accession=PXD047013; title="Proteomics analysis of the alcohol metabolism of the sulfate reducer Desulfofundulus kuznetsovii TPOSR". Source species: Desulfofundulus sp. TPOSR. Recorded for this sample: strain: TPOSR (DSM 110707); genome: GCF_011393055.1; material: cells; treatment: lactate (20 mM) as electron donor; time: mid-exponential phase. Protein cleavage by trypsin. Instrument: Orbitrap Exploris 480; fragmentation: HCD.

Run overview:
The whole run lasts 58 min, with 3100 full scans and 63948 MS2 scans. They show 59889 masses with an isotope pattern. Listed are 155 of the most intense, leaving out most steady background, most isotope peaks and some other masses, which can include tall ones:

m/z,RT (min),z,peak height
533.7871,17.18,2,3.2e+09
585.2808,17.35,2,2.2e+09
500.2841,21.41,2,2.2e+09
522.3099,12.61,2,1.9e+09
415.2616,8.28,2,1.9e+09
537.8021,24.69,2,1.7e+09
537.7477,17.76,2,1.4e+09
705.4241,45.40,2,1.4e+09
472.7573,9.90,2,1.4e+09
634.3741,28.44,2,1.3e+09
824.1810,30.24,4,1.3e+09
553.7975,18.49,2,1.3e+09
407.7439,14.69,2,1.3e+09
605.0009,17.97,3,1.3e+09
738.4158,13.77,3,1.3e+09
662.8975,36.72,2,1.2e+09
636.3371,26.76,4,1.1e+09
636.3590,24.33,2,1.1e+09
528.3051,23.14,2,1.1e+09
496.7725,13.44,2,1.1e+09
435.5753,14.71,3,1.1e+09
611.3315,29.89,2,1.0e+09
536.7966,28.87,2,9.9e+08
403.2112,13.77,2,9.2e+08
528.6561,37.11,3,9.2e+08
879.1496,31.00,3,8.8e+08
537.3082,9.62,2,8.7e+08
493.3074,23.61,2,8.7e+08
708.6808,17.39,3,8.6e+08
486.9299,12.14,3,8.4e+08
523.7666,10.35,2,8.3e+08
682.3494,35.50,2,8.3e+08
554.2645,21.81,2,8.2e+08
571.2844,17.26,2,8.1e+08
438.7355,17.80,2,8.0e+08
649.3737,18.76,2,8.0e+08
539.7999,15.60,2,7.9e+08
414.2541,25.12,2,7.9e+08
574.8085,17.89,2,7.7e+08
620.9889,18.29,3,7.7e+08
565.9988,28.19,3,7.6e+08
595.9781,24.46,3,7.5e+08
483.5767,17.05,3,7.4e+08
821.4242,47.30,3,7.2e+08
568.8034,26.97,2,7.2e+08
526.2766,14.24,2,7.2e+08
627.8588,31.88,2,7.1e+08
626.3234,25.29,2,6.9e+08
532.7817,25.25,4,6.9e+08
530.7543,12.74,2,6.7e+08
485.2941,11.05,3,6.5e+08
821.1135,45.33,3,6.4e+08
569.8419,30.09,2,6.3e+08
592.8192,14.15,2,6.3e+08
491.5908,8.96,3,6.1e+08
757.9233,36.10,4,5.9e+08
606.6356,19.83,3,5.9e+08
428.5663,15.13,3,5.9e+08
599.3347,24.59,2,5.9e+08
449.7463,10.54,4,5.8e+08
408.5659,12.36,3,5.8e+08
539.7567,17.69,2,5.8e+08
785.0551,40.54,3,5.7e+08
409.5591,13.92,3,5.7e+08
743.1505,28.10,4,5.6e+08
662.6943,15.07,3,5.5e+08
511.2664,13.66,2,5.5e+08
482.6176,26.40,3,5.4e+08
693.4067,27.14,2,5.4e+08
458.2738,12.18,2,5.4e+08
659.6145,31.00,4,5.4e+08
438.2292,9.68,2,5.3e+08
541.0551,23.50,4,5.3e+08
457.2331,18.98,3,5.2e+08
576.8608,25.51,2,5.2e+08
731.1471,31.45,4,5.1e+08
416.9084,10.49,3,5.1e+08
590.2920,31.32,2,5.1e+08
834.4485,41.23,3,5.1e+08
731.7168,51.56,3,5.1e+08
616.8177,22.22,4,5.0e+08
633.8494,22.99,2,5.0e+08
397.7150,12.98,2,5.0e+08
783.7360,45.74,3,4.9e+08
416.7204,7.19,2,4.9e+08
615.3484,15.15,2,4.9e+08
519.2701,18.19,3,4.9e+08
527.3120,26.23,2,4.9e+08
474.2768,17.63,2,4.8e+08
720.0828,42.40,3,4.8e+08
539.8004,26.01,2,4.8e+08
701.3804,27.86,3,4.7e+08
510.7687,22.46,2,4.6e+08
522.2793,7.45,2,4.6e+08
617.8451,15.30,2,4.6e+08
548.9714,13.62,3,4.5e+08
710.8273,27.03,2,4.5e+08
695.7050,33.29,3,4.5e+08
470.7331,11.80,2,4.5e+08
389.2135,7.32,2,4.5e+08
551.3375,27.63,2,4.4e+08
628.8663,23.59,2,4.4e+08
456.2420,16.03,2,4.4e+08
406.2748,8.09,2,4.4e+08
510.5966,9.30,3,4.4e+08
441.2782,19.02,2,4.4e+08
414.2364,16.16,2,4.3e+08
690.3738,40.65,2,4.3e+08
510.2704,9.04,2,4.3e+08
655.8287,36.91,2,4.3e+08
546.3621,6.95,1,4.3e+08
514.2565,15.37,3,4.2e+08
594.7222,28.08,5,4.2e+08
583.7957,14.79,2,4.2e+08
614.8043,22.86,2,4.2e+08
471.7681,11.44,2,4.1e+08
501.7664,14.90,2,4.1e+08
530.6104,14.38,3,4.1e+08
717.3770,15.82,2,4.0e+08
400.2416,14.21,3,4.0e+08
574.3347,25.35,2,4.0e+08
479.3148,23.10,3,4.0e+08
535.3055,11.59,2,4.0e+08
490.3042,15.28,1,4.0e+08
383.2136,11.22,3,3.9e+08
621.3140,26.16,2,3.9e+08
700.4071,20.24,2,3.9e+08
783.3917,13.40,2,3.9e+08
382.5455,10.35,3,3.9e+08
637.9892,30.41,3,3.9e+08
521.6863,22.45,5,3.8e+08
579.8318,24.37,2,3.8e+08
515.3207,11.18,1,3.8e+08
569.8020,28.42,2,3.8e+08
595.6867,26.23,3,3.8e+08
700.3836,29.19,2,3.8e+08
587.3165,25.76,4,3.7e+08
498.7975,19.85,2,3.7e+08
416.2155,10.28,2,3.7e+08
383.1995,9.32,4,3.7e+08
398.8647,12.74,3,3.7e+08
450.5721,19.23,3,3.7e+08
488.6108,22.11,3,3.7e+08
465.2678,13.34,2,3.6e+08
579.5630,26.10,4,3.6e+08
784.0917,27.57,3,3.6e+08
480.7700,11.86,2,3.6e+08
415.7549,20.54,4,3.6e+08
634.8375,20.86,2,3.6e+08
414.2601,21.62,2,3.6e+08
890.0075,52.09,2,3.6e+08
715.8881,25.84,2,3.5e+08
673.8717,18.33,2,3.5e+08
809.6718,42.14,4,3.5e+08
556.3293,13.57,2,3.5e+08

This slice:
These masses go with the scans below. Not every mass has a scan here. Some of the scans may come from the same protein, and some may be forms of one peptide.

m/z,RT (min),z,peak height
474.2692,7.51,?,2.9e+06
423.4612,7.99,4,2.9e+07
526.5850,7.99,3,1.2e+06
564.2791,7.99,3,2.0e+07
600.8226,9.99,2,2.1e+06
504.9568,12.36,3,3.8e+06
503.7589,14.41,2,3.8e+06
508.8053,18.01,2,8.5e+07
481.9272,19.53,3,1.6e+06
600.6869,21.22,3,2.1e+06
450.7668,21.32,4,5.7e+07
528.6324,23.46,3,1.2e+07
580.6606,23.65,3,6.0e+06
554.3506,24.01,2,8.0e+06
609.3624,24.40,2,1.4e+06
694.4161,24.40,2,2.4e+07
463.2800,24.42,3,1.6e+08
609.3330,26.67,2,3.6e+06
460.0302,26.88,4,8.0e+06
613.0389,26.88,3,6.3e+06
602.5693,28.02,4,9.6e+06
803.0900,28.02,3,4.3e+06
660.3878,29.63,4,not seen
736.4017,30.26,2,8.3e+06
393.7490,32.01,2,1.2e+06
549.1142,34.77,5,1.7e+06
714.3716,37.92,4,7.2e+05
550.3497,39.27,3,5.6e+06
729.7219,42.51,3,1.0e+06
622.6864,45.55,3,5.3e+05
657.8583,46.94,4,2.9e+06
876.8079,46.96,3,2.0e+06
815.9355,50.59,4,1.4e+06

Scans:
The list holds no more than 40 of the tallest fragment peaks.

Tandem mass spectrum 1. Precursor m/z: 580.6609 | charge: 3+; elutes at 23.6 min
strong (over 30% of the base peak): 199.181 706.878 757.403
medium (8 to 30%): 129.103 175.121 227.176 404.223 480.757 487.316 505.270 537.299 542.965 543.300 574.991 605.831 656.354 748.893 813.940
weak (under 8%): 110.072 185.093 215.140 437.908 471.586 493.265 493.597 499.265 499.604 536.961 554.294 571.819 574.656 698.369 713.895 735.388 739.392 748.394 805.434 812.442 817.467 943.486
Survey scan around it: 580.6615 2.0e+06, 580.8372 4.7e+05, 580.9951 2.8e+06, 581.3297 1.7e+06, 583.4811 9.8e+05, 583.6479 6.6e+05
Match: LLTTTHLMGGLDRGVR
P(correct): 99%
Fragment ions:
* 175.121 = y1+
* 487.316 = y4+
* 480.757 = y9++
* 537.299 = y10++
* 605.831 = y11++
* 656.354 = y12++
* 706.878 = y13++
* 471.586 = y13+++
* 757.403 = y14++
* 505.270 = y14+++
* 813.940 = y15++
* 542.965 = y15+++
* 227.176 = b2+
* 812.442 = y8-NH3+
* 943.486 = y9-NH3+
* 698.369 = y13-NH3++
* 748.394 = y14-H2O++
* 748.893 = y14-NH3++
* 805.434 = y15-NH3++
* 199.181 = a2+
* 574.656 = prec-H2O+++
* 215.140 = internal LT
* 110.072 = H immonium
* 543.300 = y15+++ 13C
* 574.991 = prec-H2O+++ 13C

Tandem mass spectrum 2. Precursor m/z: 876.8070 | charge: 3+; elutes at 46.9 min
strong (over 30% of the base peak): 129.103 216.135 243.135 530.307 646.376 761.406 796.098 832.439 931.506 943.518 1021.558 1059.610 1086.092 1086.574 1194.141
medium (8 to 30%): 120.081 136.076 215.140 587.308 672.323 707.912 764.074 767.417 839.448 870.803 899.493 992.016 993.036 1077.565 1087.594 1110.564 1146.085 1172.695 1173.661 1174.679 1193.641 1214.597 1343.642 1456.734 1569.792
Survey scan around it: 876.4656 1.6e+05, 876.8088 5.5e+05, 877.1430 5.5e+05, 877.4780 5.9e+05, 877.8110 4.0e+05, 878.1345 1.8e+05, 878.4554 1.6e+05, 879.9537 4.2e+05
Match: IESKEGVENLDEIIKVADGIMVAR
P(correct): 99%
Fragment ions:
* 646.376 = y6+
* 761.406 = y7+
* 832.439 = y8+
* 931.506 = y9+
* 1059.610 = y10+
* 530.307 = y10++
* 1172.695 = y11+
* 707.912 = y13++
* 943.518 = y17++
* 993.036 = y18++
* 1021.558 = y19++
* 1086.092 = y20++
* 1193.641 = y22++
* 796.098 = y22+++
* 243.135 = b2+
* 587.308 = b5+
* 1214.597 = b11+
* 1343.642 = b12+
* 672.323 = b12++
* 1456.734 = b13+
* 1569.792 = b14+
* 992.016 = b18++
* 1077.565 = y20-NH3++
* 215.140 = a2+
* 870.803 = prec-H2O+++
* 216.135 = internal SK
* 1194.141 = y22++ 13C

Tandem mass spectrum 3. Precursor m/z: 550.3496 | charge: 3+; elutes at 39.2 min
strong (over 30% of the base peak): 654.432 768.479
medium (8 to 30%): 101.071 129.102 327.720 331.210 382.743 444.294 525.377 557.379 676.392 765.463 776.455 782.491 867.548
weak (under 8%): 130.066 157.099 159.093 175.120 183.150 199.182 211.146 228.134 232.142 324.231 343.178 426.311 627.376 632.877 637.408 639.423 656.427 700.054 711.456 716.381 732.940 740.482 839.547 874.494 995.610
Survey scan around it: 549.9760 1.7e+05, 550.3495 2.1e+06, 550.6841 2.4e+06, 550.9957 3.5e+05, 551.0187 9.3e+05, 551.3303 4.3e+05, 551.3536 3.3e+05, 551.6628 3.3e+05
Match: KLALVWGVQPLLVGR
P(correct): 99%
Fragment ions:
* 175.120 = y1+
* 232.142 = y2+
* 331.210 = y3+
* 444.294 = y4+
* 557.379 = y5+
* 654.432 = y6+
* 327.720 = y6++
* 782.491 = y7+
* 426.311 = b4+
* 525.377 = b5+
* 711.456 = b6+
* 768.479 = b7+
* 867.548 = b8+
* 995.610 = b9+
* 637.408 = y6-NH3+
* 765.463 = y7-NH3+
* 740.482 = a7+
* 129.102 = internal GV-CO
* 157.099 = internal GV
* 183.150 = internal PL-CO
* 211.146 = internal PL
* 228.134 = internal VQ
* 324.231 = internal PLL
* 343.178 = internal VWG
* 101.071 = Q immonium
* 159.093 = W immonium

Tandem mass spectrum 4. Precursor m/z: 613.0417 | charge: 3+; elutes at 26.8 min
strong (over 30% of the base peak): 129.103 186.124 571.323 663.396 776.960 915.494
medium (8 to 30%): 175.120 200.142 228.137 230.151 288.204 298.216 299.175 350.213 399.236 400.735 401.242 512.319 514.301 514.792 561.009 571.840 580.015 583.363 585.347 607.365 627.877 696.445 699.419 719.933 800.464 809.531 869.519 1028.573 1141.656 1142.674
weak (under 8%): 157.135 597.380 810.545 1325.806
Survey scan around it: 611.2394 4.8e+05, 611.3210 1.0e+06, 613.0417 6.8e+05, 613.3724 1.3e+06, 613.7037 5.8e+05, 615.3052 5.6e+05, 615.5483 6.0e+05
Match: VGKNIAILLDTKGPEIR
P(correct): 90%
Fragment ions:
* 175.120 = y1+
* 288.204 = y2+
* 514.301 = y4+
* 571.323 = y5+
* 699.419 = y6+
* 350.213 = y6++
* 800.464 = y7+
* 400.735 = y7++
* 915.494 = y8+
* 1028.573 = y9+
* 514.792 = y9++
* 1141.656 = y10+
* 627.877 = y11++
* 663.396 = y12++
* 719.933 = y13++
* 776.960 = y14++
* 561.009 = y15+++
* 869.519 = y16++
* 580.015 = y16+++
* 399.236 = b4+
* 512.319 = b5+
* 583.363 = b6+
* 696.445 = b7+
* 809.531 = b8+
* 129.103 = a2+
* 607.365 = prec-NH3+++
* 186.124 = internal GK
* 200.142 = internal NI-CO
* 228.137 = internal NI
* 230.151 = internal TK
* 298.216 = internal IAI
* 299.175 = internal NIA

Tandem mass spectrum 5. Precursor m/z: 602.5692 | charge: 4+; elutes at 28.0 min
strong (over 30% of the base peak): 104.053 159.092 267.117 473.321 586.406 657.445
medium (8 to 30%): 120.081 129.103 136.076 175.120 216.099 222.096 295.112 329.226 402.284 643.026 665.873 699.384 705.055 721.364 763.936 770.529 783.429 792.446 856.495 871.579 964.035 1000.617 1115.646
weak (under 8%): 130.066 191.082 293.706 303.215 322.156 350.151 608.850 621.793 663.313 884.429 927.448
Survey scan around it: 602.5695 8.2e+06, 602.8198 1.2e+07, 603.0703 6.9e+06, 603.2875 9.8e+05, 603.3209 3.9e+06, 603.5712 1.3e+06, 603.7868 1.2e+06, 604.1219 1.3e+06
Match: MYWSQKGPVNTN(+0.98)ETIALAVKR
P(correct): 98%
Fragment ions:
* 175.120 = y1+
* 303.215 = y2+
* 402.284 = y3+
* 473.321 = y4+
* 586.406 = y5+
* 293.706 = y5++
* 657.445 = y6+
* 329.226 = y6++
* 770.529 = y7+
* 871.579 = y8+
* 1000.617 = y9+
* 1115.646 = y10+
* 608.850 = y11++
* 665.873 = y12++
* 763.936 = y14++
* 792.446 = y15++
* 856.495 = y16++
* 964.035 = y18++
* 643.026 = y18+++
* 705.055 = y19+++
* 295.112 = b2+
* 267.117 = a2+
* 216.099 = internal SQ
* 322.156 = internal YW-CO
* 350.151 = internal YW
* 104.053 = M immonium
* 136.076 = Y immonium
* 159.092 = W immonium

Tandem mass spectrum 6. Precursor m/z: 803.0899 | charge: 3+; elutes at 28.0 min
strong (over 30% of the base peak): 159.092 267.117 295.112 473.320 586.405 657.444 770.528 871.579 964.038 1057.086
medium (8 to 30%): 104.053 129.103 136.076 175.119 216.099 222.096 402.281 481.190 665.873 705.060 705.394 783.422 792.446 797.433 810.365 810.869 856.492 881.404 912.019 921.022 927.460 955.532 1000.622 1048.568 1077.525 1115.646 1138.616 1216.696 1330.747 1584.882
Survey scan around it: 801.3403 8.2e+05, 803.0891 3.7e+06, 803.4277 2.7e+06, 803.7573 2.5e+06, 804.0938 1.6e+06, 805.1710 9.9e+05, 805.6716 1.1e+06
The same neutral mass as scan 5, at another charge and at about the same time. Recurring here: scan 5's y8+, y9+, y10+, y12++, y15++, y16++, y18++ and y19+++.
Match: MYWSQKGPVNTN(+0.98)ETIALAVKR
P(correct): 99%
Fragment ions:
* 175.119 = y1+
* 402.281 = y3+
* 473.320 = y4+
* 586.405 = y5+
* 657.444 = y6+
* 770.528 = y7+
* 871.579 = y8+
* 1000.622 = y9+
* 1115.646 = y10+
* 1216.696 = y11+
* 1330.747 = y12+
* 665.873 = y12++
* 792.446 = y15++
* 856.492 = y16++
* 964.038 = y18++
* 1057.086 = y19++
* 705.060 = y19+++
* 1138.616 = y20++
* 295.112 = b2+
* 481.190 = b3+
* 881.404 = b7+
* 1077.525 = b9+
* 912.019 = y17-NH3++
* 955.532 = y18-NH3++
* 1048.568 = y19-NH3++
* 810.365 = b14-H2O++
* 267.117 = a2+
* 216.099 = internal SQ
* 104.053 = M immonium
* 136.076 = Y immonium
* 159.092 = W immonium
* 705.394 = y19+++ 13C
* 810.869 = b14-H2O++ 13C

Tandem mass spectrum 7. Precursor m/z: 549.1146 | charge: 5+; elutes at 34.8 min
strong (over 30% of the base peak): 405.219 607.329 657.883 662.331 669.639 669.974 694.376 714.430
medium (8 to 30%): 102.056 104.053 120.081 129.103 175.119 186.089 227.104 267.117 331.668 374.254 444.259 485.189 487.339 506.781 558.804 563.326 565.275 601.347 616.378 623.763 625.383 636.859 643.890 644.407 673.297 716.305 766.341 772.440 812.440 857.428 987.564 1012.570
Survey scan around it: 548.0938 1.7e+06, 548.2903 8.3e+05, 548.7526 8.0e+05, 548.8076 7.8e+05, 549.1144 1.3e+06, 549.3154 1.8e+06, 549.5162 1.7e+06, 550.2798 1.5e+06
Match: MYLKEIGRIPLLTPEEEIELAKR
P(correct): 90%
Fragment ions:
* 175.119 = y1+
* 374.254 = y3+
* 487.339 = y4+
* 616.378 = y5+
* 987.564 = y8+
* 558.804 = y9++
* 607.329 = y10++
* 405.219 = y10+++
* 601.347 = b10++
* 657.883 = b11++
* 714.430 = b12++
* 267.117 = a2+
* 227.104 = internal PE
* 485.189 = internal PEEE
* 102.056 = E immonium
* 104.053 = M immonium

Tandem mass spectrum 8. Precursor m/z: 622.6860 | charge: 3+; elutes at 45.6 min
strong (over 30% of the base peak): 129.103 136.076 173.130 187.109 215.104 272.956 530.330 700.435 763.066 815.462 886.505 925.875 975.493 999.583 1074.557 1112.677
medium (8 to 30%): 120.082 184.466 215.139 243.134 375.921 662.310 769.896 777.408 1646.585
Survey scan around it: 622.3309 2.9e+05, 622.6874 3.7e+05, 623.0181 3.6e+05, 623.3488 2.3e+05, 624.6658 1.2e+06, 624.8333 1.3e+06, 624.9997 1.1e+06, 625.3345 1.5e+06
Match: DVAPGNTVLIADGLIELR
P(correct): 90%
Fragment ions:
* 530.330 = y4+
* 700.435 = y6+
* 815.462 = y7+
* 886.505 = y8+
* 999.583 = y9+
* 1112.677 = y10+
* 215.104 = b2+
* 187.109 = a2+
* 215.139 = internal IE-CO
* 243.134 = internal IE

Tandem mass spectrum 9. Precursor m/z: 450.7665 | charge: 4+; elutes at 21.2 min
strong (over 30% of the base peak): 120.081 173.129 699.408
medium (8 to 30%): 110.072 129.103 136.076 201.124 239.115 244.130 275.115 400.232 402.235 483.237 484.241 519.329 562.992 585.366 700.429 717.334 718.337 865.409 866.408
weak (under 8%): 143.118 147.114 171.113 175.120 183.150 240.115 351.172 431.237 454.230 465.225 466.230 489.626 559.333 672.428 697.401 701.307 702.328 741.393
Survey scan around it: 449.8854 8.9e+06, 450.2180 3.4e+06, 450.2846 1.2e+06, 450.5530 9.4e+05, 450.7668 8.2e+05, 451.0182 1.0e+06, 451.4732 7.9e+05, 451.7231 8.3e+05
Match: LGYLEKEPVVLKAGQR
P(correct): 90%
Fragment ions:
* 175.120 = y1+
* 431.237 = y4+
* 559.333 = y5+
* 489.626 = y13+++
* 562.992 = y15+++
* 171.113 = b2+
* 143.118 = a2+
* 136.076 = Y immonium

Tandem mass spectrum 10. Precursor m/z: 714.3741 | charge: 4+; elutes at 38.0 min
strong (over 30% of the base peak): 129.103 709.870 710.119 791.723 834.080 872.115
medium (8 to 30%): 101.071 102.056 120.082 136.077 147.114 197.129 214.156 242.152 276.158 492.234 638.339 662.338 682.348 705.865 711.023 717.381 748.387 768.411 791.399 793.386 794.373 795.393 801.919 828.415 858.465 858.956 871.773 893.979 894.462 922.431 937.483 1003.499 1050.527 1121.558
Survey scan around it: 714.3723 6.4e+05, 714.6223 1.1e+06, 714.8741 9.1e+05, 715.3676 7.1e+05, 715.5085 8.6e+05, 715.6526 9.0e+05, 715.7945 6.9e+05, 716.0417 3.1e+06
Match: QLLQELGREPTPEEIAKEMGISEEK
P(correct): 99%
Fragment ions:
* 147.114 = y1+
* 276.158 = y2+
* 492.234 = y4+
* 662.338 = y6+
* 793.386 = y7+
* 922.431 = y8+
* 1050.527 = y9+
* 1121.558 = y10+
* 682.348 = y12++
* 795.393 = y14++
* 748.387 = y20+++
* 791.399 = y21+++
* 834.080 = y22+++
* 871.773 = y23+++
* 242.152 = b2+
* 129.103 = y1-H2O+
* 801.919 = b14-H2O++
* 858.465 = b15-H2O++
* 858.956 = b15-NH3++
* 893.979 = b16-H2O++
* 894.462 = b16-NH3++
* 101.071 = a1+
* 214.156 = a2+
* 709.870 = prec-H2O++++
* 710.119 = prec-NH3++++
* 102.056 = E immonium

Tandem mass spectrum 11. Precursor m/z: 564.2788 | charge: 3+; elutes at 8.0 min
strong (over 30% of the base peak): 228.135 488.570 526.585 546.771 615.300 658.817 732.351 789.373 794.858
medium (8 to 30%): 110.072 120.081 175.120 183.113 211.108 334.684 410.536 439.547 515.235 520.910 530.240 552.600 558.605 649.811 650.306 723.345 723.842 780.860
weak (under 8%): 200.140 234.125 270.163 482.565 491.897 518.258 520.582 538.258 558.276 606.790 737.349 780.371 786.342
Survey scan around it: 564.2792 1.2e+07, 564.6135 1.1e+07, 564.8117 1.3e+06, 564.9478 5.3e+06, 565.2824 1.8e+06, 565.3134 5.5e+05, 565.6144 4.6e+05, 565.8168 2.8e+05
Match: LNFSHGTHEEHARR
P(correct): 99%
Fragment ions:
* 175.120 = y1+
* 270.163 = y4++
* 334.684 = y5++
* 518.258 = y8++
* 546.771 = y9++
* 615.300 = y10++
* 658.817 = y11++
* 439.547 = y11+++
* 732.351 = y12++
* 488.570 = y12+++
* 789.373 = y13++
* 526.585 = y13+++
* 228.135 = b2+
* 780.371 = y6-NH3+
* 538.258 = y9-NH3++
* 606.790 = y10-NH3++
* 649.811 = y11-H2O++
* 650.306 = y11-NH3++
* 723.345 = y12-H2O++
* 723.842 = y12-NH3++
* 780.860 = y13-NH3++
* 211.108 = b2-NH3+
* 200.140 = a2+
* 558.276 = prec-H2O+++
* 558.605 = prec-NH3+++
* 110.072 = H immonium
* 120.081 = F immonium

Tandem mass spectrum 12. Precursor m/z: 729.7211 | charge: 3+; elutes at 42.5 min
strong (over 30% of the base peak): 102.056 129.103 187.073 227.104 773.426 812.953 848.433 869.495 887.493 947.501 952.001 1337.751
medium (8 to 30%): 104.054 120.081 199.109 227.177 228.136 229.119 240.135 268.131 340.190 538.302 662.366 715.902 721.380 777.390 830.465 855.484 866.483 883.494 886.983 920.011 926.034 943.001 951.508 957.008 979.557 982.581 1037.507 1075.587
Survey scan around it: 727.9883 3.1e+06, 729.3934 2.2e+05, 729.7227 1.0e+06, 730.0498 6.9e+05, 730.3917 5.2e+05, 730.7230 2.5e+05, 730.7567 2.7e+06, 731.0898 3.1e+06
Match: EGVENLDEIIKVADGIM(+15.99)VAR
P(correct): 99%
Fragment ions:
* 662.366 = y6+
* 777.390 = y7+
* 848.433 = y8+
* 947.501 = y9+
* 1075.587 = y10+
* 538.302 = y10++
* 715.902 = y13++
* 773.426 = y14++
* 886.983 = y16++
* 951.508 = y17++
* 187.073 = b2+
* 943.001 = y17-NH3++
* 268.131 = b3-H2O+
* 102.056 = a1+
* 104.054 = M immonium
* 887.493 = y16++ 13C

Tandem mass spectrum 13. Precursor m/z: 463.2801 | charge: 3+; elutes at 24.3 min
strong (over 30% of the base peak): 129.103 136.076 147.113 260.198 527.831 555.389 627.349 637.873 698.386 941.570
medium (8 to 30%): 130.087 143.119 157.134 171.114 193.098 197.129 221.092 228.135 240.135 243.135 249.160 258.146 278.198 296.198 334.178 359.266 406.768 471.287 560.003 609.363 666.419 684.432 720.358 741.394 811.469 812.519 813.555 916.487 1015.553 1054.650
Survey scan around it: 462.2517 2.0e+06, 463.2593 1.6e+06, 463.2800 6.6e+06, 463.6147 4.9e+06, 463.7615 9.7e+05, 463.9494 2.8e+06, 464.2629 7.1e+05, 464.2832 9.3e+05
Match: LGYLEKEPVVLK
P(correct): 99%
Fragment ions:
* 147.113 = y1+
* 260.198 = y2+
* 359.266 = y3+
* 555.389 = y5+
* 278.198 = y5++
* 684.432 = y6+
* 406.768 = y7++
* 941.570 = y8+
* 471.287 = y8++
* 1054.650 = y9+
* 527.831 = y9++
* 609.363 = y10++
* 637.873 = y11++
* 171.114 = b2+
* 334.178 = b3+
* 129.103 = y1-H2O+
* 130.087 = y1-NH3+
* 666.419 = y6-H2O+
* 143.119 = a2+
* 193.098 = internal GY-CO
* 197.129 = internal PV
* 221.092 = internal GY
* 240.135 = internal EK-H2O
* 243.135 = internal LE
* 258.146 = internal EK
* 296.198 = internal PVV
* 136.076 = Y immonium

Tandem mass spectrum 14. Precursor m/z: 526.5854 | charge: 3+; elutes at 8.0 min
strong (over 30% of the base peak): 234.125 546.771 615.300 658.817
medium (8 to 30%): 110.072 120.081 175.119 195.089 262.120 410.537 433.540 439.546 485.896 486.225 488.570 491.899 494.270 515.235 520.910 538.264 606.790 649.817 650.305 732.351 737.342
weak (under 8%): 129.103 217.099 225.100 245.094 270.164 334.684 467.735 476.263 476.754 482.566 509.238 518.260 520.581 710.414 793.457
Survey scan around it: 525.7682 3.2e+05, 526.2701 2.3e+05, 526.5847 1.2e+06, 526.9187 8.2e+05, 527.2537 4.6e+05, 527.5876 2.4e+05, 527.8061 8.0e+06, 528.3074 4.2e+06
Against scan 11, the neutral mass is about 113.08 Da lighter. The two peak together, so the shorter may have broken off the longer in the ion source. Recurring here: scan 11's y5++, y8++, y9++, y10++, y11++, y11+++, y12++ and y12+++.
Match: NFSHGTHEEHARR
P(correct): 99%
Fragment ions:
* 175.119 = y1+
* 270.164 = y4++
* 334.684 = y5++
* 467.735 = y7++
* 518.260 = y8++
* 546.771 = y9++
* 615.300 = y10++
* 410.537 = y10+++
* 658.817 = y11++
* 439.546 = y11+++
* 732.351 = y12++
* 488.570 = y12+++
* 262.120 = b2+
* 606.790 = y10-NH3++
* 649.817 = y11-H2O++
* 650.305 = y11-NH3++
* 245.094 = b2-NH3+
* 234.125 = a2+
* 520.581 = prec-H2O+++
* 520.910 = prec-NH3+++
* 195.089 = internal HG
* 225.100 = internal SH
* 110.072 = H immonium
* 120.081 = F immonium

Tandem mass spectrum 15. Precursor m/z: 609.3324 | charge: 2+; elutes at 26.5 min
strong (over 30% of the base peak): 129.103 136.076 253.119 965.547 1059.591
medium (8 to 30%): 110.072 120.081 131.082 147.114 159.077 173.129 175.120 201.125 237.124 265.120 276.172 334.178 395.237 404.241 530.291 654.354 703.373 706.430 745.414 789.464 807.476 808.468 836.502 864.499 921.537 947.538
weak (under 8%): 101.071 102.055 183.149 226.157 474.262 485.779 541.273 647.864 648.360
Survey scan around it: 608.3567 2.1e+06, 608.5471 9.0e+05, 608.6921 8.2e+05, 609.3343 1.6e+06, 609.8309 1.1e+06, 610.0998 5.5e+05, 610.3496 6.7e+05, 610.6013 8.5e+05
Match: GTPERLPITYA
P(correct): 99%
Fragment ions:
* 253.119 = y2+
* 1059.591 = y9+
* 530.291 = y9++
* 159.077 = b2+
* 541.273 = b5+
* 654.354 = b6+
* 864.499 = b8+
* 965.547 = b9+
* 947.538 = b9-H2O+
* 474.262 = b9-H2O++
* 131.082 = a2+
* 836.502 = a8+
* 237.124 = internal TY-CO
* 265.120 = internal TY
* 706.430 = internal PERLPI
* 102.055 = E immonium
* 136.076 = Y immonium

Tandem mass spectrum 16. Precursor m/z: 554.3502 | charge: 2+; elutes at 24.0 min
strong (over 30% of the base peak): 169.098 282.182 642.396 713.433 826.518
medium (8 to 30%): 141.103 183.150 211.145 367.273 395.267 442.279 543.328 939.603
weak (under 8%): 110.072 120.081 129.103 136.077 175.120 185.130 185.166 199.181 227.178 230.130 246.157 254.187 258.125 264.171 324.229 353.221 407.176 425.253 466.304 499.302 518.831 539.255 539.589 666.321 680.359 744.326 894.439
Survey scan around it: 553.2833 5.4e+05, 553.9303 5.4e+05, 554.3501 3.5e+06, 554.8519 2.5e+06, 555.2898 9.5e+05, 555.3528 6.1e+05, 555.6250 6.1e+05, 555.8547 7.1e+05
Match: APIIAVTPVAR
P(correct): 99%
Fragment ions:
* 175.120 = y1+
* 246.157 = y2+
* 442.279 = y4+
* 543.328 = y5+
* 642.396 = y6+
* 713.433 = y7+
* 826.518 = y8+
* 939.603 = y9+
* 518.831 = y10++
* 169.098 = b2+
* 282.182 = b3+
* 395.267 = b4+
* 466.304 = b5+
* 425.253 = y4-NH3+
* 264.171 = b3-H2O+
* 141.103 = a2+
* 254.187 = a3+
* 367.273 = a4+
* 183.150 = internal PI-CO
* 185.130 = internal IA
* 199.181 = internal II-CO
* 211.145 = internal PI
* 227.178 = internal II
* 324.229 = internal PII

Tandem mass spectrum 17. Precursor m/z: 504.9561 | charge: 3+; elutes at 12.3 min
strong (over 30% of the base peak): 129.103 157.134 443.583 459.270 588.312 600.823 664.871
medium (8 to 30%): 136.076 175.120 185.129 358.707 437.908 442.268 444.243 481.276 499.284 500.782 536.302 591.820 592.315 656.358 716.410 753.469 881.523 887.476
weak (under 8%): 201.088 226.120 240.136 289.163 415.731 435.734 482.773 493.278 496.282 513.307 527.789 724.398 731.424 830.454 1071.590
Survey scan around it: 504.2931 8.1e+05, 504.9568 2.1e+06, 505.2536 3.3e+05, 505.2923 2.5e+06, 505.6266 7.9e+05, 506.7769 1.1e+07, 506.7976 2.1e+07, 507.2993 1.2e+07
Match: ALKEALGNKEGINR
P(correct): 99%
Fragment ions:
* 175.120 = y1+
* 289.163 = y2+
* 459.270 = y4+
* 588.312 = y5+
* 716.410 = y6+
* 358.707 = y6++
* 830.454 = y7+
* 415.731 = y7++
* 887.476 = y8+
* 444.243 = y8++
* 500.782 = y9++
* 1071.590 = y10+
* 536.302 = y10++
* 600.823 = y11++
* 664.871 = y12++
* 443.583 = y12+++
* 481.276 = y13+++
* 185.129 = b2+
* 442.268 = b4+
* 513.307 = b5+
* 591.820 = y11-H2O++
* 592.315 = y11-NH3++
* 656.358 = y12-NH3++
* 496.282 = b5-NH3+
* 157.134 = a2+
* 499.284 = prec-NH3+++
* 201.088 = internal EA

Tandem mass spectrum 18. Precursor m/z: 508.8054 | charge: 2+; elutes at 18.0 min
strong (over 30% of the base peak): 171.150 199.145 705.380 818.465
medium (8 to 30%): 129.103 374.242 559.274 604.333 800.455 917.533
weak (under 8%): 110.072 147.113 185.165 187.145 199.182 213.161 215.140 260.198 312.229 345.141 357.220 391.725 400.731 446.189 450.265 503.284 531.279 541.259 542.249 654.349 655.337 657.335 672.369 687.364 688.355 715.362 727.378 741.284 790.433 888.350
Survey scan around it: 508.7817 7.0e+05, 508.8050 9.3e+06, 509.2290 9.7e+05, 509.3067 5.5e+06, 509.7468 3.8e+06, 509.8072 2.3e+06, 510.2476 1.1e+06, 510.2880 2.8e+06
Match: VVLTTENIK
P(correct): 99%
Fragment ions:
* 147.113 = y1+
* 260.198 = y2+
* 374.242 = y3+
* 503.284 = y4+
* 604.333 = y5+
* 705.380 = y6+
* 818.465 = y7+
* 917.533 = y8+
* 199.145 = b2+
* 312.229 = b3+
* 129.103 = y1-H2O+
* 687.364 = y6-H2O+
* 688.355 = y6-NH3+
* 800.455 = y7-H2O+
* 400.731 = y7-H2O++
* 450.265 = y8-H2O++
* 171.150 = a2+
* 185.165 = internal VL-CO
* 187.145 = internal LT-CO
* 213.161 = internal VL
* 215.140 = internal LT
* 345.141 = internal TEN
* 446.189 = internal TTEN

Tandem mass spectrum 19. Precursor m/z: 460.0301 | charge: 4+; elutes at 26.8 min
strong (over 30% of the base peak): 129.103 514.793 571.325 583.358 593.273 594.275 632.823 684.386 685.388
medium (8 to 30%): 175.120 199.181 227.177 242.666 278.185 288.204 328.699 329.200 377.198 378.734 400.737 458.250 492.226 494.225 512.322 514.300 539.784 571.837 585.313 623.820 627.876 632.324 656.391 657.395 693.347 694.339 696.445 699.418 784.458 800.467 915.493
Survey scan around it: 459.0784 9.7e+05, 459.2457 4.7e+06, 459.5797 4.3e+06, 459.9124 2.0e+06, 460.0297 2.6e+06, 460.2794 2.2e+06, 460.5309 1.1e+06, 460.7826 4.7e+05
The same neutral mass as scan 4, at another charge and at about the same time. Recurring here: scan 4's y4+, y5+, y6+, y7+, y7++, y8+, y9++ and y11++.
Match: VGKNIAILLDTKGPEIR
P(correct): 85%
Other candidates: IGKNVAILLDTKGPEIR 15%
Fragment ions, assuming the first:
* 175.120 = y1+
* 288.204 = y2+
* 514.300 = y4+
* 571.325 = y5+
* 699.418 = y6+
* 800.467 = y7+
* 400.737 = y7++
* 915.493 = y8+
* 458.250 = y8++
* 514.793 = y9++
* 627.876 = y11++
* 512.322 = b5+
* 583.358 = b6+
* 696.445 = b7+
* 129.103 = a2+
* 199.181 = internal IL-CO
* 227.177 = internal IL
Probably co-isolated: LWREVVTDMAR, charge 3, m/z 459.25; its peaks: y3+ 377.198, y4+ 492.226, b4+ 585.313, y5+ 593.273, b5+ 684.386

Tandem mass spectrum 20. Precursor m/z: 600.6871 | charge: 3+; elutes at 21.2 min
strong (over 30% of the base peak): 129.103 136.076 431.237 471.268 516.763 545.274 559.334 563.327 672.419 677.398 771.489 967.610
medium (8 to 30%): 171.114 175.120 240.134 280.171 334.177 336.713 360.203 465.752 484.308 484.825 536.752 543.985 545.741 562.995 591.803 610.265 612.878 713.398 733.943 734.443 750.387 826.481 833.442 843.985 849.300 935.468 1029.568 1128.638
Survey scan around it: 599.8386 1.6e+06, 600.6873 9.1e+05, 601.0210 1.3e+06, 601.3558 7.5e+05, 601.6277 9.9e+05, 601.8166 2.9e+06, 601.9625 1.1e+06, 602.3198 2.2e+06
Same neutral mass as scan 9, at another charge and at about the same time. Shared peaks include that scan's b2+, y1+, y4+, y5+ and y15+++.
Match: LGYLEKEPVVLKAGQR
P(correct): 99%
Fragment ions:
* 175.120 = y1+
* 360.203 = y3+
* 431.237 = y4+
* 559.334 = y5+
* 280.171 = y5++
* 672.419 = y6+
* 336.713 = y6++
* 771.489 = y7+
* 967.610 = y9+
* 484.308 = y9++
* 612.878 = y11++
* 677.398 = y12++
* 733.943 = y13++
* 543.985 = y14+++
* 843.985 = y15++
* 562.995 = y15+++
* 171.114 = b2+
* 334.177 = b3+
* 833.442 = b7+
* 465.752 = b8++
* 1029.568 = b9+
* 1128.638 = b10+
* 136.076 = Y immonium
* 563.327 = y15+++ 13C
* 734.443 = y13++ 13C

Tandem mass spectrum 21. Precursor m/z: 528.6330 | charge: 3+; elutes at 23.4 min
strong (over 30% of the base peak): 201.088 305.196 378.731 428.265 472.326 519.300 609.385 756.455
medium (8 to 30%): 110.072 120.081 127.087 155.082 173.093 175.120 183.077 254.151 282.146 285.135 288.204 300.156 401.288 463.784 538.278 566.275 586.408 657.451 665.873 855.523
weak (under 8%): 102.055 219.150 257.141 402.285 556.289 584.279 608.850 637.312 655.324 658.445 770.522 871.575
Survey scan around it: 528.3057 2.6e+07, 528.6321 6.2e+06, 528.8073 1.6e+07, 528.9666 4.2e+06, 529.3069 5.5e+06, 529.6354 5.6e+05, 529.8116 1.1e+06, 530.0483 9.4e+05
Compared with scan 5, the neutral mass is about 823.37 Da lighter. The peaks in common include that scan's y1+, y3+, y5+, y6+, y7+, y8+, y11++ and y12++.
Match: GPVNTN(+0.98)ETIALAVKR
P(correct): 80%
Other candidates: GPVN(+0.98)TNETIALAVKR 5%; another sequence or form 15%
Fragment ions, assuming the first:
* 175.120 = y1+
* 402.285 = y3+
* 586.408 = y5+
* 657.451 = y6+
* 770.522 = y7+
* 871.575 = y8+
* 608.850 = y11++
* 665.873 = y12++
* 155.082 = b2+
* 254.151 = b3+
* 584.279 = b6+
* 127.087 = a2+
* 102.055 = E immonium

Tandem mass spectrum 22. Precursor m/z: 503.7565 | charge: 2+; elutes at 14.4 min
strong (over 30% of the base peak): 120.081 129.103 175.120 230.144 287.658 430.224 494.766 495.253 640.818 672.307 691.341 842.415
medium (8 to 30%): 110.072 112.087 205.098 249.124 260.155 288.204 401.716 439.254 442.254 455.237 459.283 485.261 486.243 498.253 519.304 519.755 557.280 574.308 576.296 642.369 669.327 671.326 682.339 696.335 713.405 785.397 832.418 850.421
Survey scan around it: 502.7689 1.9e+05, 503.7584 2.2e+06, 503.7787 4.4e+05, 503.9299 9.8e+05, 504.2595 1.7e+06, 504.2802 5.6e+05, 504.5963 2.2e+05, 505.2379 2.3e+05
Match: FGLDDGRAR
P(correct): 90%
Fragment ions:
* 175.120 = y1+
* 459.283 = y4+
* 230.144 = y4++
* 574.308 = y5+
* 287.658 = y5++
* 401.716 = y7++
* 430.224 = y8++
* 205.098 = b2+
* 442.254 = y4-NH3+
* 557.280 = y5-NH3+
* 671.326 = y6-H2O+
* 672.307 = y6-NH3+
* 785.397 = y7-NH3+
* 842.415 = y8-NH3+
* 112.087 = R-NH3 immonium
* 120.081 = F immonium

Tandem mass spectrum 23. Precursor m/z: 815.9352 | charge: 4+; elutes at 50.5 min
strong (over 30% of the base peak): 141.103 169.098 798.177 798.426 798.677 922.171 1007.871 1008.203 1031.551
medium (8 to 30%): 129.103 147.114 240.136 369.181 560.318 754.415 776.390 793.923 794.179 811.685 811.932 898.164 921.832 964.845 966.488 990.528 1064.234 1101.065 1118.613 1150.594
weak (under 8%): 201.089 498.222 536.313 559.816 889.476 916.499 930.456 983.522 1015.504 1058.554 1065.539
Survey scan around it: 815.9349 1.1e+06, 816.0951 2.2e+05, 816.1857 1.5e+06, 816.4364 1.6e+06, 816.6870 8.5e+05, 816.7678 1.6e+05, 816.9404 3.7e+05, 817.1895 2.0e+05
Match: APAEEASYTLLREQLEEVLKTLTDREQK
P(correct): 90%
Fragment ions:
* 147.114 = y1+
* 560.318 = y4+
* 776.390 = y6+
* 889.476 = y7+
* 990.528 = y8+
* 1118.613 = y9+
* 559.816 = y9++
* 898.164 = y22+++
* 921.832 = y23+++
* 964.845 = y24+++
* 1007.871 = y25+++
* 1031.551 = y26+++
* 798.177 = y27++++
* 169.098 = b2+
* 240.136 = b3+
* 369.181 = b4+
* 498.222 = b5+
* 1015.504 = b18++
* 129.103 = y1-H2O+
* 141.103 = a2+
* 811.685 = prec-NH3++++
* 798.426 = y27++++ 13C
* 798.677 = y27++++ 13C2
* 811.932 = prec-NH3++++ 13C
* 922.171 = y23+++ 13C
* 1008.203 = y25+++ 13C

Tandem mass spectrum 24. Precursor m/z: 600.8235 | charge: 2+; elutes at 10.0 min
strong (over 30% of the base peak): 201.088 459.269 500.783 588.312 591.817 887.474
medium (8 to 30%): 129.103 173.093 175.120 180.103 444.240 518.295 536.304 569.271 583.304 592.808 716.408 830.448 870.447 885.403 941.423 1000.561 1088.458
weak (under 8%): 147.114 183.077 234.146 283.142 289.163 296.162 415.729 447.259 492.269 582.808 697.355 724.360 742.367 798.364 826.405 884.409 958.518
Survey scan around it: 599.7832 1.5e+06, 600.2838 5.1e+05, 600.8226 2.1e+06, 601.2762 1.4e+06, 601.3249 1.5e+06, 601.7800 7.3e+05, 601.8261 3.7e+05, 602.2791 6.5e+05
Against scan 17, the neutral mass is about 312.21 Da lighter. The peaks in common include that scan's y5+, y6+, y7+, y7++, y8+, y8++, y9++ and y10++. Moved by the same mass: scan 17's b5+ to 201.088 (b2+ here).
Match: EALGNKEGINR
P(correct): 99%
Fragment ions:
* 175.120 = y1+
* 289.163 = y2+
* 459.269 = y4+
* 588.312 = y5+
* 716.408 = y6+
* 830.448 = y7+
* 415.729 = y7++
* 887.474 = y8+
* 444.240 = y8++
* 1000.561 = y9+
* 500.783 = y9++
* 536.304 = y10++
* 201.088 = b2+
* 870.447 = y8-NH3+
* 492.269 = y9-NH3++
* 183.077 = b2-H2O+
* 296.162 = b3-H2O+
* 724.360 = b7-H2O+
* 173.093 = a2+
* 591.817 = prec-H2O++

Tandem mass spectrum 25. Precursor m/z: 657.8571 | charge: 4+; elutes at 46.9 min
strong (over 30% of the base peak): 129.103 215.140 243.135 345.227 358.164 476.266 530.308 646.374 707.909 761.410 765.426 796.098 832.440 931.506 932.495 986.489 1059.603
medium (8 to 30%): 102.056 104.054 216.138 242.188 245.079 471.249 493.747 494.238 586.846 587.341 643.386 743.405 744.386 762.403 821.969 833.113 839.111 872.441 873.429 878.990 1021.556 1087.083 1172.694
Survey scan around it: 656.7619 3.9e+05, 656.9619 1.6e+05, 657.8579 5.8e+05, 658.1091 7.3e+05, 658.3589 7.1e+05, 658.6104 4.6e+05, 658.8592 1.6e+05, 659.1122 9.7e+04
The same neutral mass as scan 2, at another charge and at about the same time. The peaks in common include that scan's y8+, y9+, y10+, y10++, y11+, y13++, y19++ and y22+++.
Match: IESKEGVENLDEIIKVADGIMVAR
P(correct): 99%
Fragment ions:
* 345.227 = y3+
* 476.266 = y4+
* 646.374 = y6+
* 761.410 = y7+
* 832.440 = y8+
* 931.506 = y9+
* 1059.603 = y10+
* 530.308 = y10++
* 1172.694 = y11+
* 586.846 = y11++
* 643.386 = y12++
* 707.909 = y13++
* 765.426 = y14++
* 821.969 = y15++
* 878.990 = y16++
* 1021.556 = y19++
* 796.098 = y22+++
* 839.111 = y23+++
* 243.135 = b2+
* 743.405 = b7+
* 872.441 = b8+
* 986.489 = b9+
* 493.747 = b9++
* 744.386 = y7-NH3+
* 215.140 = a2+
* 242.188 = internal IK
* 245.079 = internal DE
* 358.164 = internal LDE
* 471.249 = internal LDEI
* 102.056 = E immonium
* 104.054 = M immonium

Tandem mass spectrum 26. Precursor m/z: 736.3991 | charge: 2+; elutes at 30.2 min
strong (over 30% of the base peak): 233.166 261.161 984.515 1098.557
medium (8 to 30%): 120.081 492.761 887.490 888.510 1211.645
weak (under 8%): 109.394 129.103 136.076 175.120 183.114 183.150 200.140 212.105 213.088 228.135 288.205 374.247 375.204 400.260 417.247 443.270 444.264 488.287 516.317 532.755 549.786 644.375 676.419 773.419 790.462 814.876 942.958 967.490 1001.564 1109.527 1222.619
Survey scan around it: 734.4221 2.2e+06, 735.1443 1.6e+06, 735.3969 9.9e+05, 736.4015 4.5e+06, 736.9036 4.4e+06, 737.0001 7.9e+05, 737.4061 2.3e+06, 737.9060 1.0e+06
Match: LFLNPNEQVEIR
P(correct): 99%
Fragment ions:
* 175.120 = y1+
* 288.205 = y2+
* 417.247 = y3+
* 516.317 = y4+
* 644.375 = y5+
* 773.419 = y6+
* 984.515 = y8+
* 492.761 = y8++
* 1098.557 = y9+
* 549.786 = y9++
* 1211.645 = y10+
* 261.161 = b2+
* 374.247 = b3+
* 488.287 = b4+
* 967.490 = y8-NH3+
* 233.166 = a2+
* 200.140 = internal LN-CO
* 212.105 = internal NP
* 228.135 = internal LN
* 375.204 = internal FLN
* 120.081 = F immonium

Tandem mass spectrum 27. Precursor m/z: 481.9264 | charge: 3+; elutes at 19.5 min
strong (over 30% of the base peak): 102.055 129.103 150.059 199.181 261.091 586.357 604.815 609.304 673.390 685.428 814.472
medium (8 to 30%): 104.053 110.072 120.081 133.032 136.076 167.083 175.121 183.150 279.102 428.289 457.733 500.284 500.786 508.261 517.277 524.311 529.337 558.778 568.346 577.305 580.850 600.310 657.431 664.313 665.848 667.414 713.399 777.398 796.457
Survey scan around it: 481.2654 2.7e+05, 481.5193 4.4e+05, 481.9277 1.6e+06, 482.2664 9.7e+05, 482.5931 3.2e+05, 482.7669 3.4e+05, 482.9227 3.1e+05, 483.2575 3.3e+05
Against scan 1, the neutral mass is about 296.20 Da lighter. The peaks in common include scan 1's y1+. Moved by the same mass, divided by the ion's charge: scan 1's y11++ to 457.733 (y8++ here), y12++ to 508.261 (y9++ here), y13++ to 558.778 (y10++ here), y14++ to 609.304 (y11++ here), y15++ to 665.848 (y12++ here).
Match: LLTTTHLM(+15.99)GGLDR
P(correct): 99%
Fragment ions:
* 175.121 = y1+
* 517.277 = y5+
* 664.313 = y6+
* 777.398 = y7+
* 457.733 = y8++
* 508.261 = y9++
* 558.778 = y10++
* 609.304 = y11++
* 665.848 = y12++
* 600.310 = y6-CH4SO+
* 713.399 = y7-CH4SO+
* 577.305 = y11-CH4SO++
* 199.181 = a2+
* 104.053 = M immonium
* 110.072 = H immonium

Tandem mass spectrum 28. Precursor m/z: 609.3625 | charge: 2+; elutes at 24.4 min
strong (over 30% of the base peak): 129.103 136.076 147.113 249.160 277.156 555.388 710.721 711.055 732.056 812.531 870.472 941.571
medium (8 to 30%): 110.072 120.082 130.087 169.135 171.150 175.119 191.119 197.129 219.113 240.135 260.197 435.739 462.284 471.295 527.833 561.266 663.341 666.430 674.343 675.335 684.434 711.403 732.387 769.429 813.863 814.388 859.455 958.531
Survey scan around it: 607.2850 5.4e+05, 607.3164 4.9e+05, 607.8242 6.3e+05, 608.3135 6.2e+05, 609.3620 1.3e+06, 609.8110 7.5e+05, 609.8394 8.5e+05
Against scan 13, this peptide measures about 170.11 Da lighter. The two peak together, so the shorter may have broken off the longer in the ion source. The peaks in common include scan 13's y1+, y2+, y5+, y6+, y8+, y8++ and y9++.
Match: YLEKEPVVLK
P(correct): 99%
Fragment ions:
* 147.113 = y1+
* 260.197 = y2+
* 555.388 = y5+
* 684.434 = y6+
* 812.531 = y7+
* 941.571 = y8+
* 471.295 = y8++
* 527.833 = y9++
* 277.156 = b2+
* 663.341 = b5+
* 859.455 = b7+
* 958.531 = b8+
* 129.103 = y1-H2O+
* 130.087 = y1-NH3+
* 666.430 = y6-H2O+
* 462.284 = y8-H2O++
* 249.160 = a2+
* 169.135 = internal PV-CO
* 197.129 = internal PV
* 136.076 = Y immonium

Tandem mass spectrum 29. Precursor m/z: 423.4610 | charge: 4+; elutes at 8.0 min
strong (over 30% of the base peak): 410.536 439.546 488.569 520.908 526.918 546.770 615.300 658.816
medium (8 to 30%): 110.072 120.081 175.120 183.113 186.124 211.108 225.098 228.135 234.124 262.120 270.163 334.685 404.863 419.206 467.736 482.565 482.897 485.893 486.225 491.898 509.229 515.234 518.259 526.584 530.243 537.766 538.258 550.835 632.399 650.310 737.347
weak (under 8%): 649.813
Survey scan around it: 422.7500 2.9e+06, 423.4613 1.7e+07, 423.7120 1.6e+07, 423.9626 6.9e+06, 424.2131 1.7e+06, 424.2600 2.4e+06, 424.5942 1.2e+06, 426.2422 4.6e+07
The same neutral mass as scan 11, at another charge and at about the same time. Recurring here: that scan's y5++, y8++, y9++, y10++, y11++, y11+++, y12+++ and y13+++.
Match: LNFSHGTHEEHARR
P(correct): 99%
Fragment ions:
* 175.120 = y1+
* 270.163 = y4++
* 334.685 = y5++
* 467.736 = y7++
* 518.259 = y8++
* 546.770 = y9++
* 615.300 = y10++
* 410.536 = y10+++
* 658.816 = y11++
* 439.546 = y11+++
* 488.569 = y12+++
* 526.584 = y13+++
* 228.135 = b2+
* 537.766 = y9-H2O++
* 538.258 = y9-NH3++
* 649.813 = y11-H2O++
* 211.108 = b2-NH3+
* 419.206 = prec-NH3++++
* 225.098 = internal SH
* 234.124 = internal NF-CO
* 262.120 = internal NF
* 110.072 = H immonium
* 120.081 = F immonium
* 526.918 = y13+++ 13C
* 650.310 = y11-H2O++ 13C

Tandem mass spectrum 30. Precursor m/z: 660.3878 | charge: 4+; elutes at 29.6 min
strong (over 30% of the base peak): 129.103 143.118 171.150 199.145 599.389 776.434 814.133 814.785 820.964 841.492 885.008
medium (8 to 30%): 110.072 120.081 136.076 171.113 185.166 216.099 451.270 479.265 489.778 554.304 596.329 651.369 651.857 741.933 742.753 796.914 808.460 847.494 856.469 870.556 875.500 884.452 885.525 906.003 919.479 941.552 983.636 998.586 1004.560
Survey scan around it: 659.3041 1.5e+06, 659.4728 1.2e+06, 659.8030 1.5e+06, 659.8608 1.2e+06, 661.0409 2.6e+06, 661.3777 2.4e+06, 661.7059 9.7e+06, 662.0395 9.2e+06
Match: VVLTTENIKGTPERLPITYAGLPR
P(correct): 90%
Fragment ions:
* 741.933 = y13++
* 820.964 = y15++
* 885.008 = y16++
* 941.552 = y17++
* 742.753 = y20+++
* 776.434 = y21+++
* 814.133 = y22+++
* 199.145 = b2+
* 998.586 = b9+
* 171.150 = a2+
* 143.118 = internal GL-CO
* 171.113 = internal GL
* 136.076 = Y immonium

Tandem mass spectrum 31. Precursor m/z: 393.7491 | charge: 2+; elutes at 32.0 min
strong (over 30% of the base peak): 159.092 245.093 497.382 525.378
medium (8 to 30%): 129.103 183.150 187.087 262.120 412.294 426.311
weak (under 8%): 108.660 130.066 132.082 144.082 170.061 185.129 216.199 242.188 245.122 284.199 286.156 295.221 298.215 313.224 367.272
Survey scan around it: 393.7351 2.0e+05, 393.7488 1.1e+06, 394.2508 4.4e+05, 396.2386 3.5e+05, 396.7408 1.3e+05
Match: KLALVWG
P(correct): 90%
Fragment ions:
* 262.120 = y2+
* 242.188 = b2+
* 313.224 = b3+
* 426.311 = b4+
* 525.378 = b5+
* 497.382 = a5+
* 185.129 = internal LA
* 284.199 = internal ALV
* 286.156 = internal VW
* 298.215 = internal LAL
* 159.092 = W immonium

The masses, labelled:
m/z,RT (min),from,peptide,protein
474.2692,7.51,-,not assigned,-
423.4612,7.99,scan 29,LNFSHGTHEEHARR,Pyruvate kinase (A0A1M6K6L6)
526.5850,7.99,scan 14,NFSHGTHEEHARR,Pyruvate kinase (A0A1M6K6L6)
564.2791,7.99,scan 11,LNFSHGTHEEHARR,Pyruvate kinase (A0A1M6K6L6)
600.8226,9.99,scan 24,EALGNKEGINR,hisB
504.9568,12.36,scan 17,ALKEALGNKEGINR,hisB
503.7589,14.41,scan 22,FGLDDGRAR,sigA
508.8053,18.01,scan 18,VVLTTENIK,Pyruvate kinase (A0A1M6K6L6)
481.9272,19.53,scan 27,LLTTTHLM(+15.99)GGLDR,Pyruvate kinase C-terminal domain-containing protein (A0A1M6EZQ3)
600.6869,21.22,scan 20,LGYLEKEPVVLKAGQR,Pyruvate kinase (A0A1M6K6L6)
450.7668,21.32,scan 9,LGYLEKEPVVLKAGQR,Pyruvate kinase (A0A1M6K6L6)
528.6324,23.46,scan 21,GPVNTN(+0.98)ETIALAVKR (site uncertain),Pyruvate kinase C-terminal domain-containing protein (A0A1M6EZQ3)
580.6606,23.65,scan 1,LLTTTHLMGGLDRGVR,Pyruvate kinase C-terminal domain-containing protein (A0A1M6EZQ3)
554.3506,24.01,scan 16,APIIAVTPVAR,Pyruvate kinase (A0A1M6K6L6)
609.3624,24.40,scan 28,YLEKEPVVLK,Pyruvate kinase (A0A1M6K6L6)
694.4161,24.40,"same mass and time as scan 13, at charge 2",LGYLEKEPVVLK,Pyruvate kinase (A0A1M6K6L6)
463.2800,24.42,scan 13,LGYLEKEPVVLK,Pyruvate kinase (A0A1M6K6L6)
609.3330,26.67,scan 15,GTPERLPITYA,Pyruvate kinase (A0A1M6K6L6)
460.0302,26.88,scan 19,VGKNIAILLDTKGPEIR,Pyruvate kinase (A0A1M6K6L6)
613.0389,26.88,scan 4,VGKNIAILLDTKGPEIR,Pyruvate kinase (A0A1M6K6L6)
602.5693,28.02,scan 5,MYWSQKGPVNTN(+0.98)ETIALAVKR,Pyruvate kinase C-terminal domain-containing protein (A0A1M6EZQ3)
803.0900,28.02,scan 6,MYWSQKGPVNTN(+0.98)ETIALAVKR,Pyruvate kinase C-terminal domain-containing protein (A0A1M6EZQ3)
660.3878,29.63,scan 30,VVLTTENIKGTPERLPITYAGLPR,Pyruvate kinase (A0A1M6K6L6)
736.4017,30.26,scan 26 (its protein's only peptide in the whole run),LFLNPNEQVEIR,"Putative regulatory protein, FmdB family (A0A1M6D9T6) (rests on one peptide)"
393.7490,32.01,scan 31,KLALVWG,Pyruvate kinase (A0A1M6K6L6)
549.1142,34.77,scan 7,MYLKEIGRIPLLTPEEEIELAKR,sigA
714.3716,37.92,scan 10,QLLQELGREPTPEEIAKEMGISEEK,sigA
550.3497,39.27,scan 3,KLALVWGVQPLLVGR,Pyruvate kinase (A0A1M6K6L6)
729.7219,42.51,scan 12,EGVENLDEIIKVADGIM(+15.99)VAR,Pyruvate kinase (A0A1M6K6L6)
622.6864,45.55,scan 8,DVAPGNTVLIADGLIELR,Pyruvate kinase (A0A1M6K6L6)
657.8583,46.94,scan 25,IESKEGVENLDEIIKVADGIMVAR,Pyruvate kinase (A0A1M6K6L6)
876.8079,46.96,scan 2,IESKEGVENLDEIIKVADGIMVAR,Pyruvate kinase (A0A1M6K6L6)
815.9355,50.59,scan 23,APAEEASYTLLREQLEEVLKTLTDREQK,sigA

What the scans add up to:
- Scans 1, 5, 6, 21 and 27: 4 peptides of Pyruvate kinase C-terminal domain-containing protein (SAMN02745219_01340, A0A1M6EZQ3, Desulfofundulus thermosubterraneus). These scans cover residues 1-21 and 82-97 of its 181 residues.
- Scans 2, 3, 4, 8, 9, 11, 12, 13, 14, 15, 16, 18, 19, 20, 25, 28, 29, 30 and 31: 15 peptides of Pyruvate kinase (SAMN02745219_02798, A0A1M6K6L6, Desulfofundulus thermosubterraneus). These scans cover residues 33-46, 57-131, 218-241, 393-403 and 407-421 of its 583 residues.
- Scans 7, 10, 22 and 23: 4 peptides of RNA polymerase sigma factor SigA (sigA, A0A1M6A647, Desulfofundulus thermosubterraneus). These scans cover residues 96-118, 220-244, 281-308 and 314-322 of its 363 residues.
- Scans 17 and 24: 2 peptides of Imidazoleglycerol-phosphate dehydratase (hisB, A0A1M6IUN1, Desulfofundulus thermosubterraneus). These scans cover residues 83-96 of its 200 residues.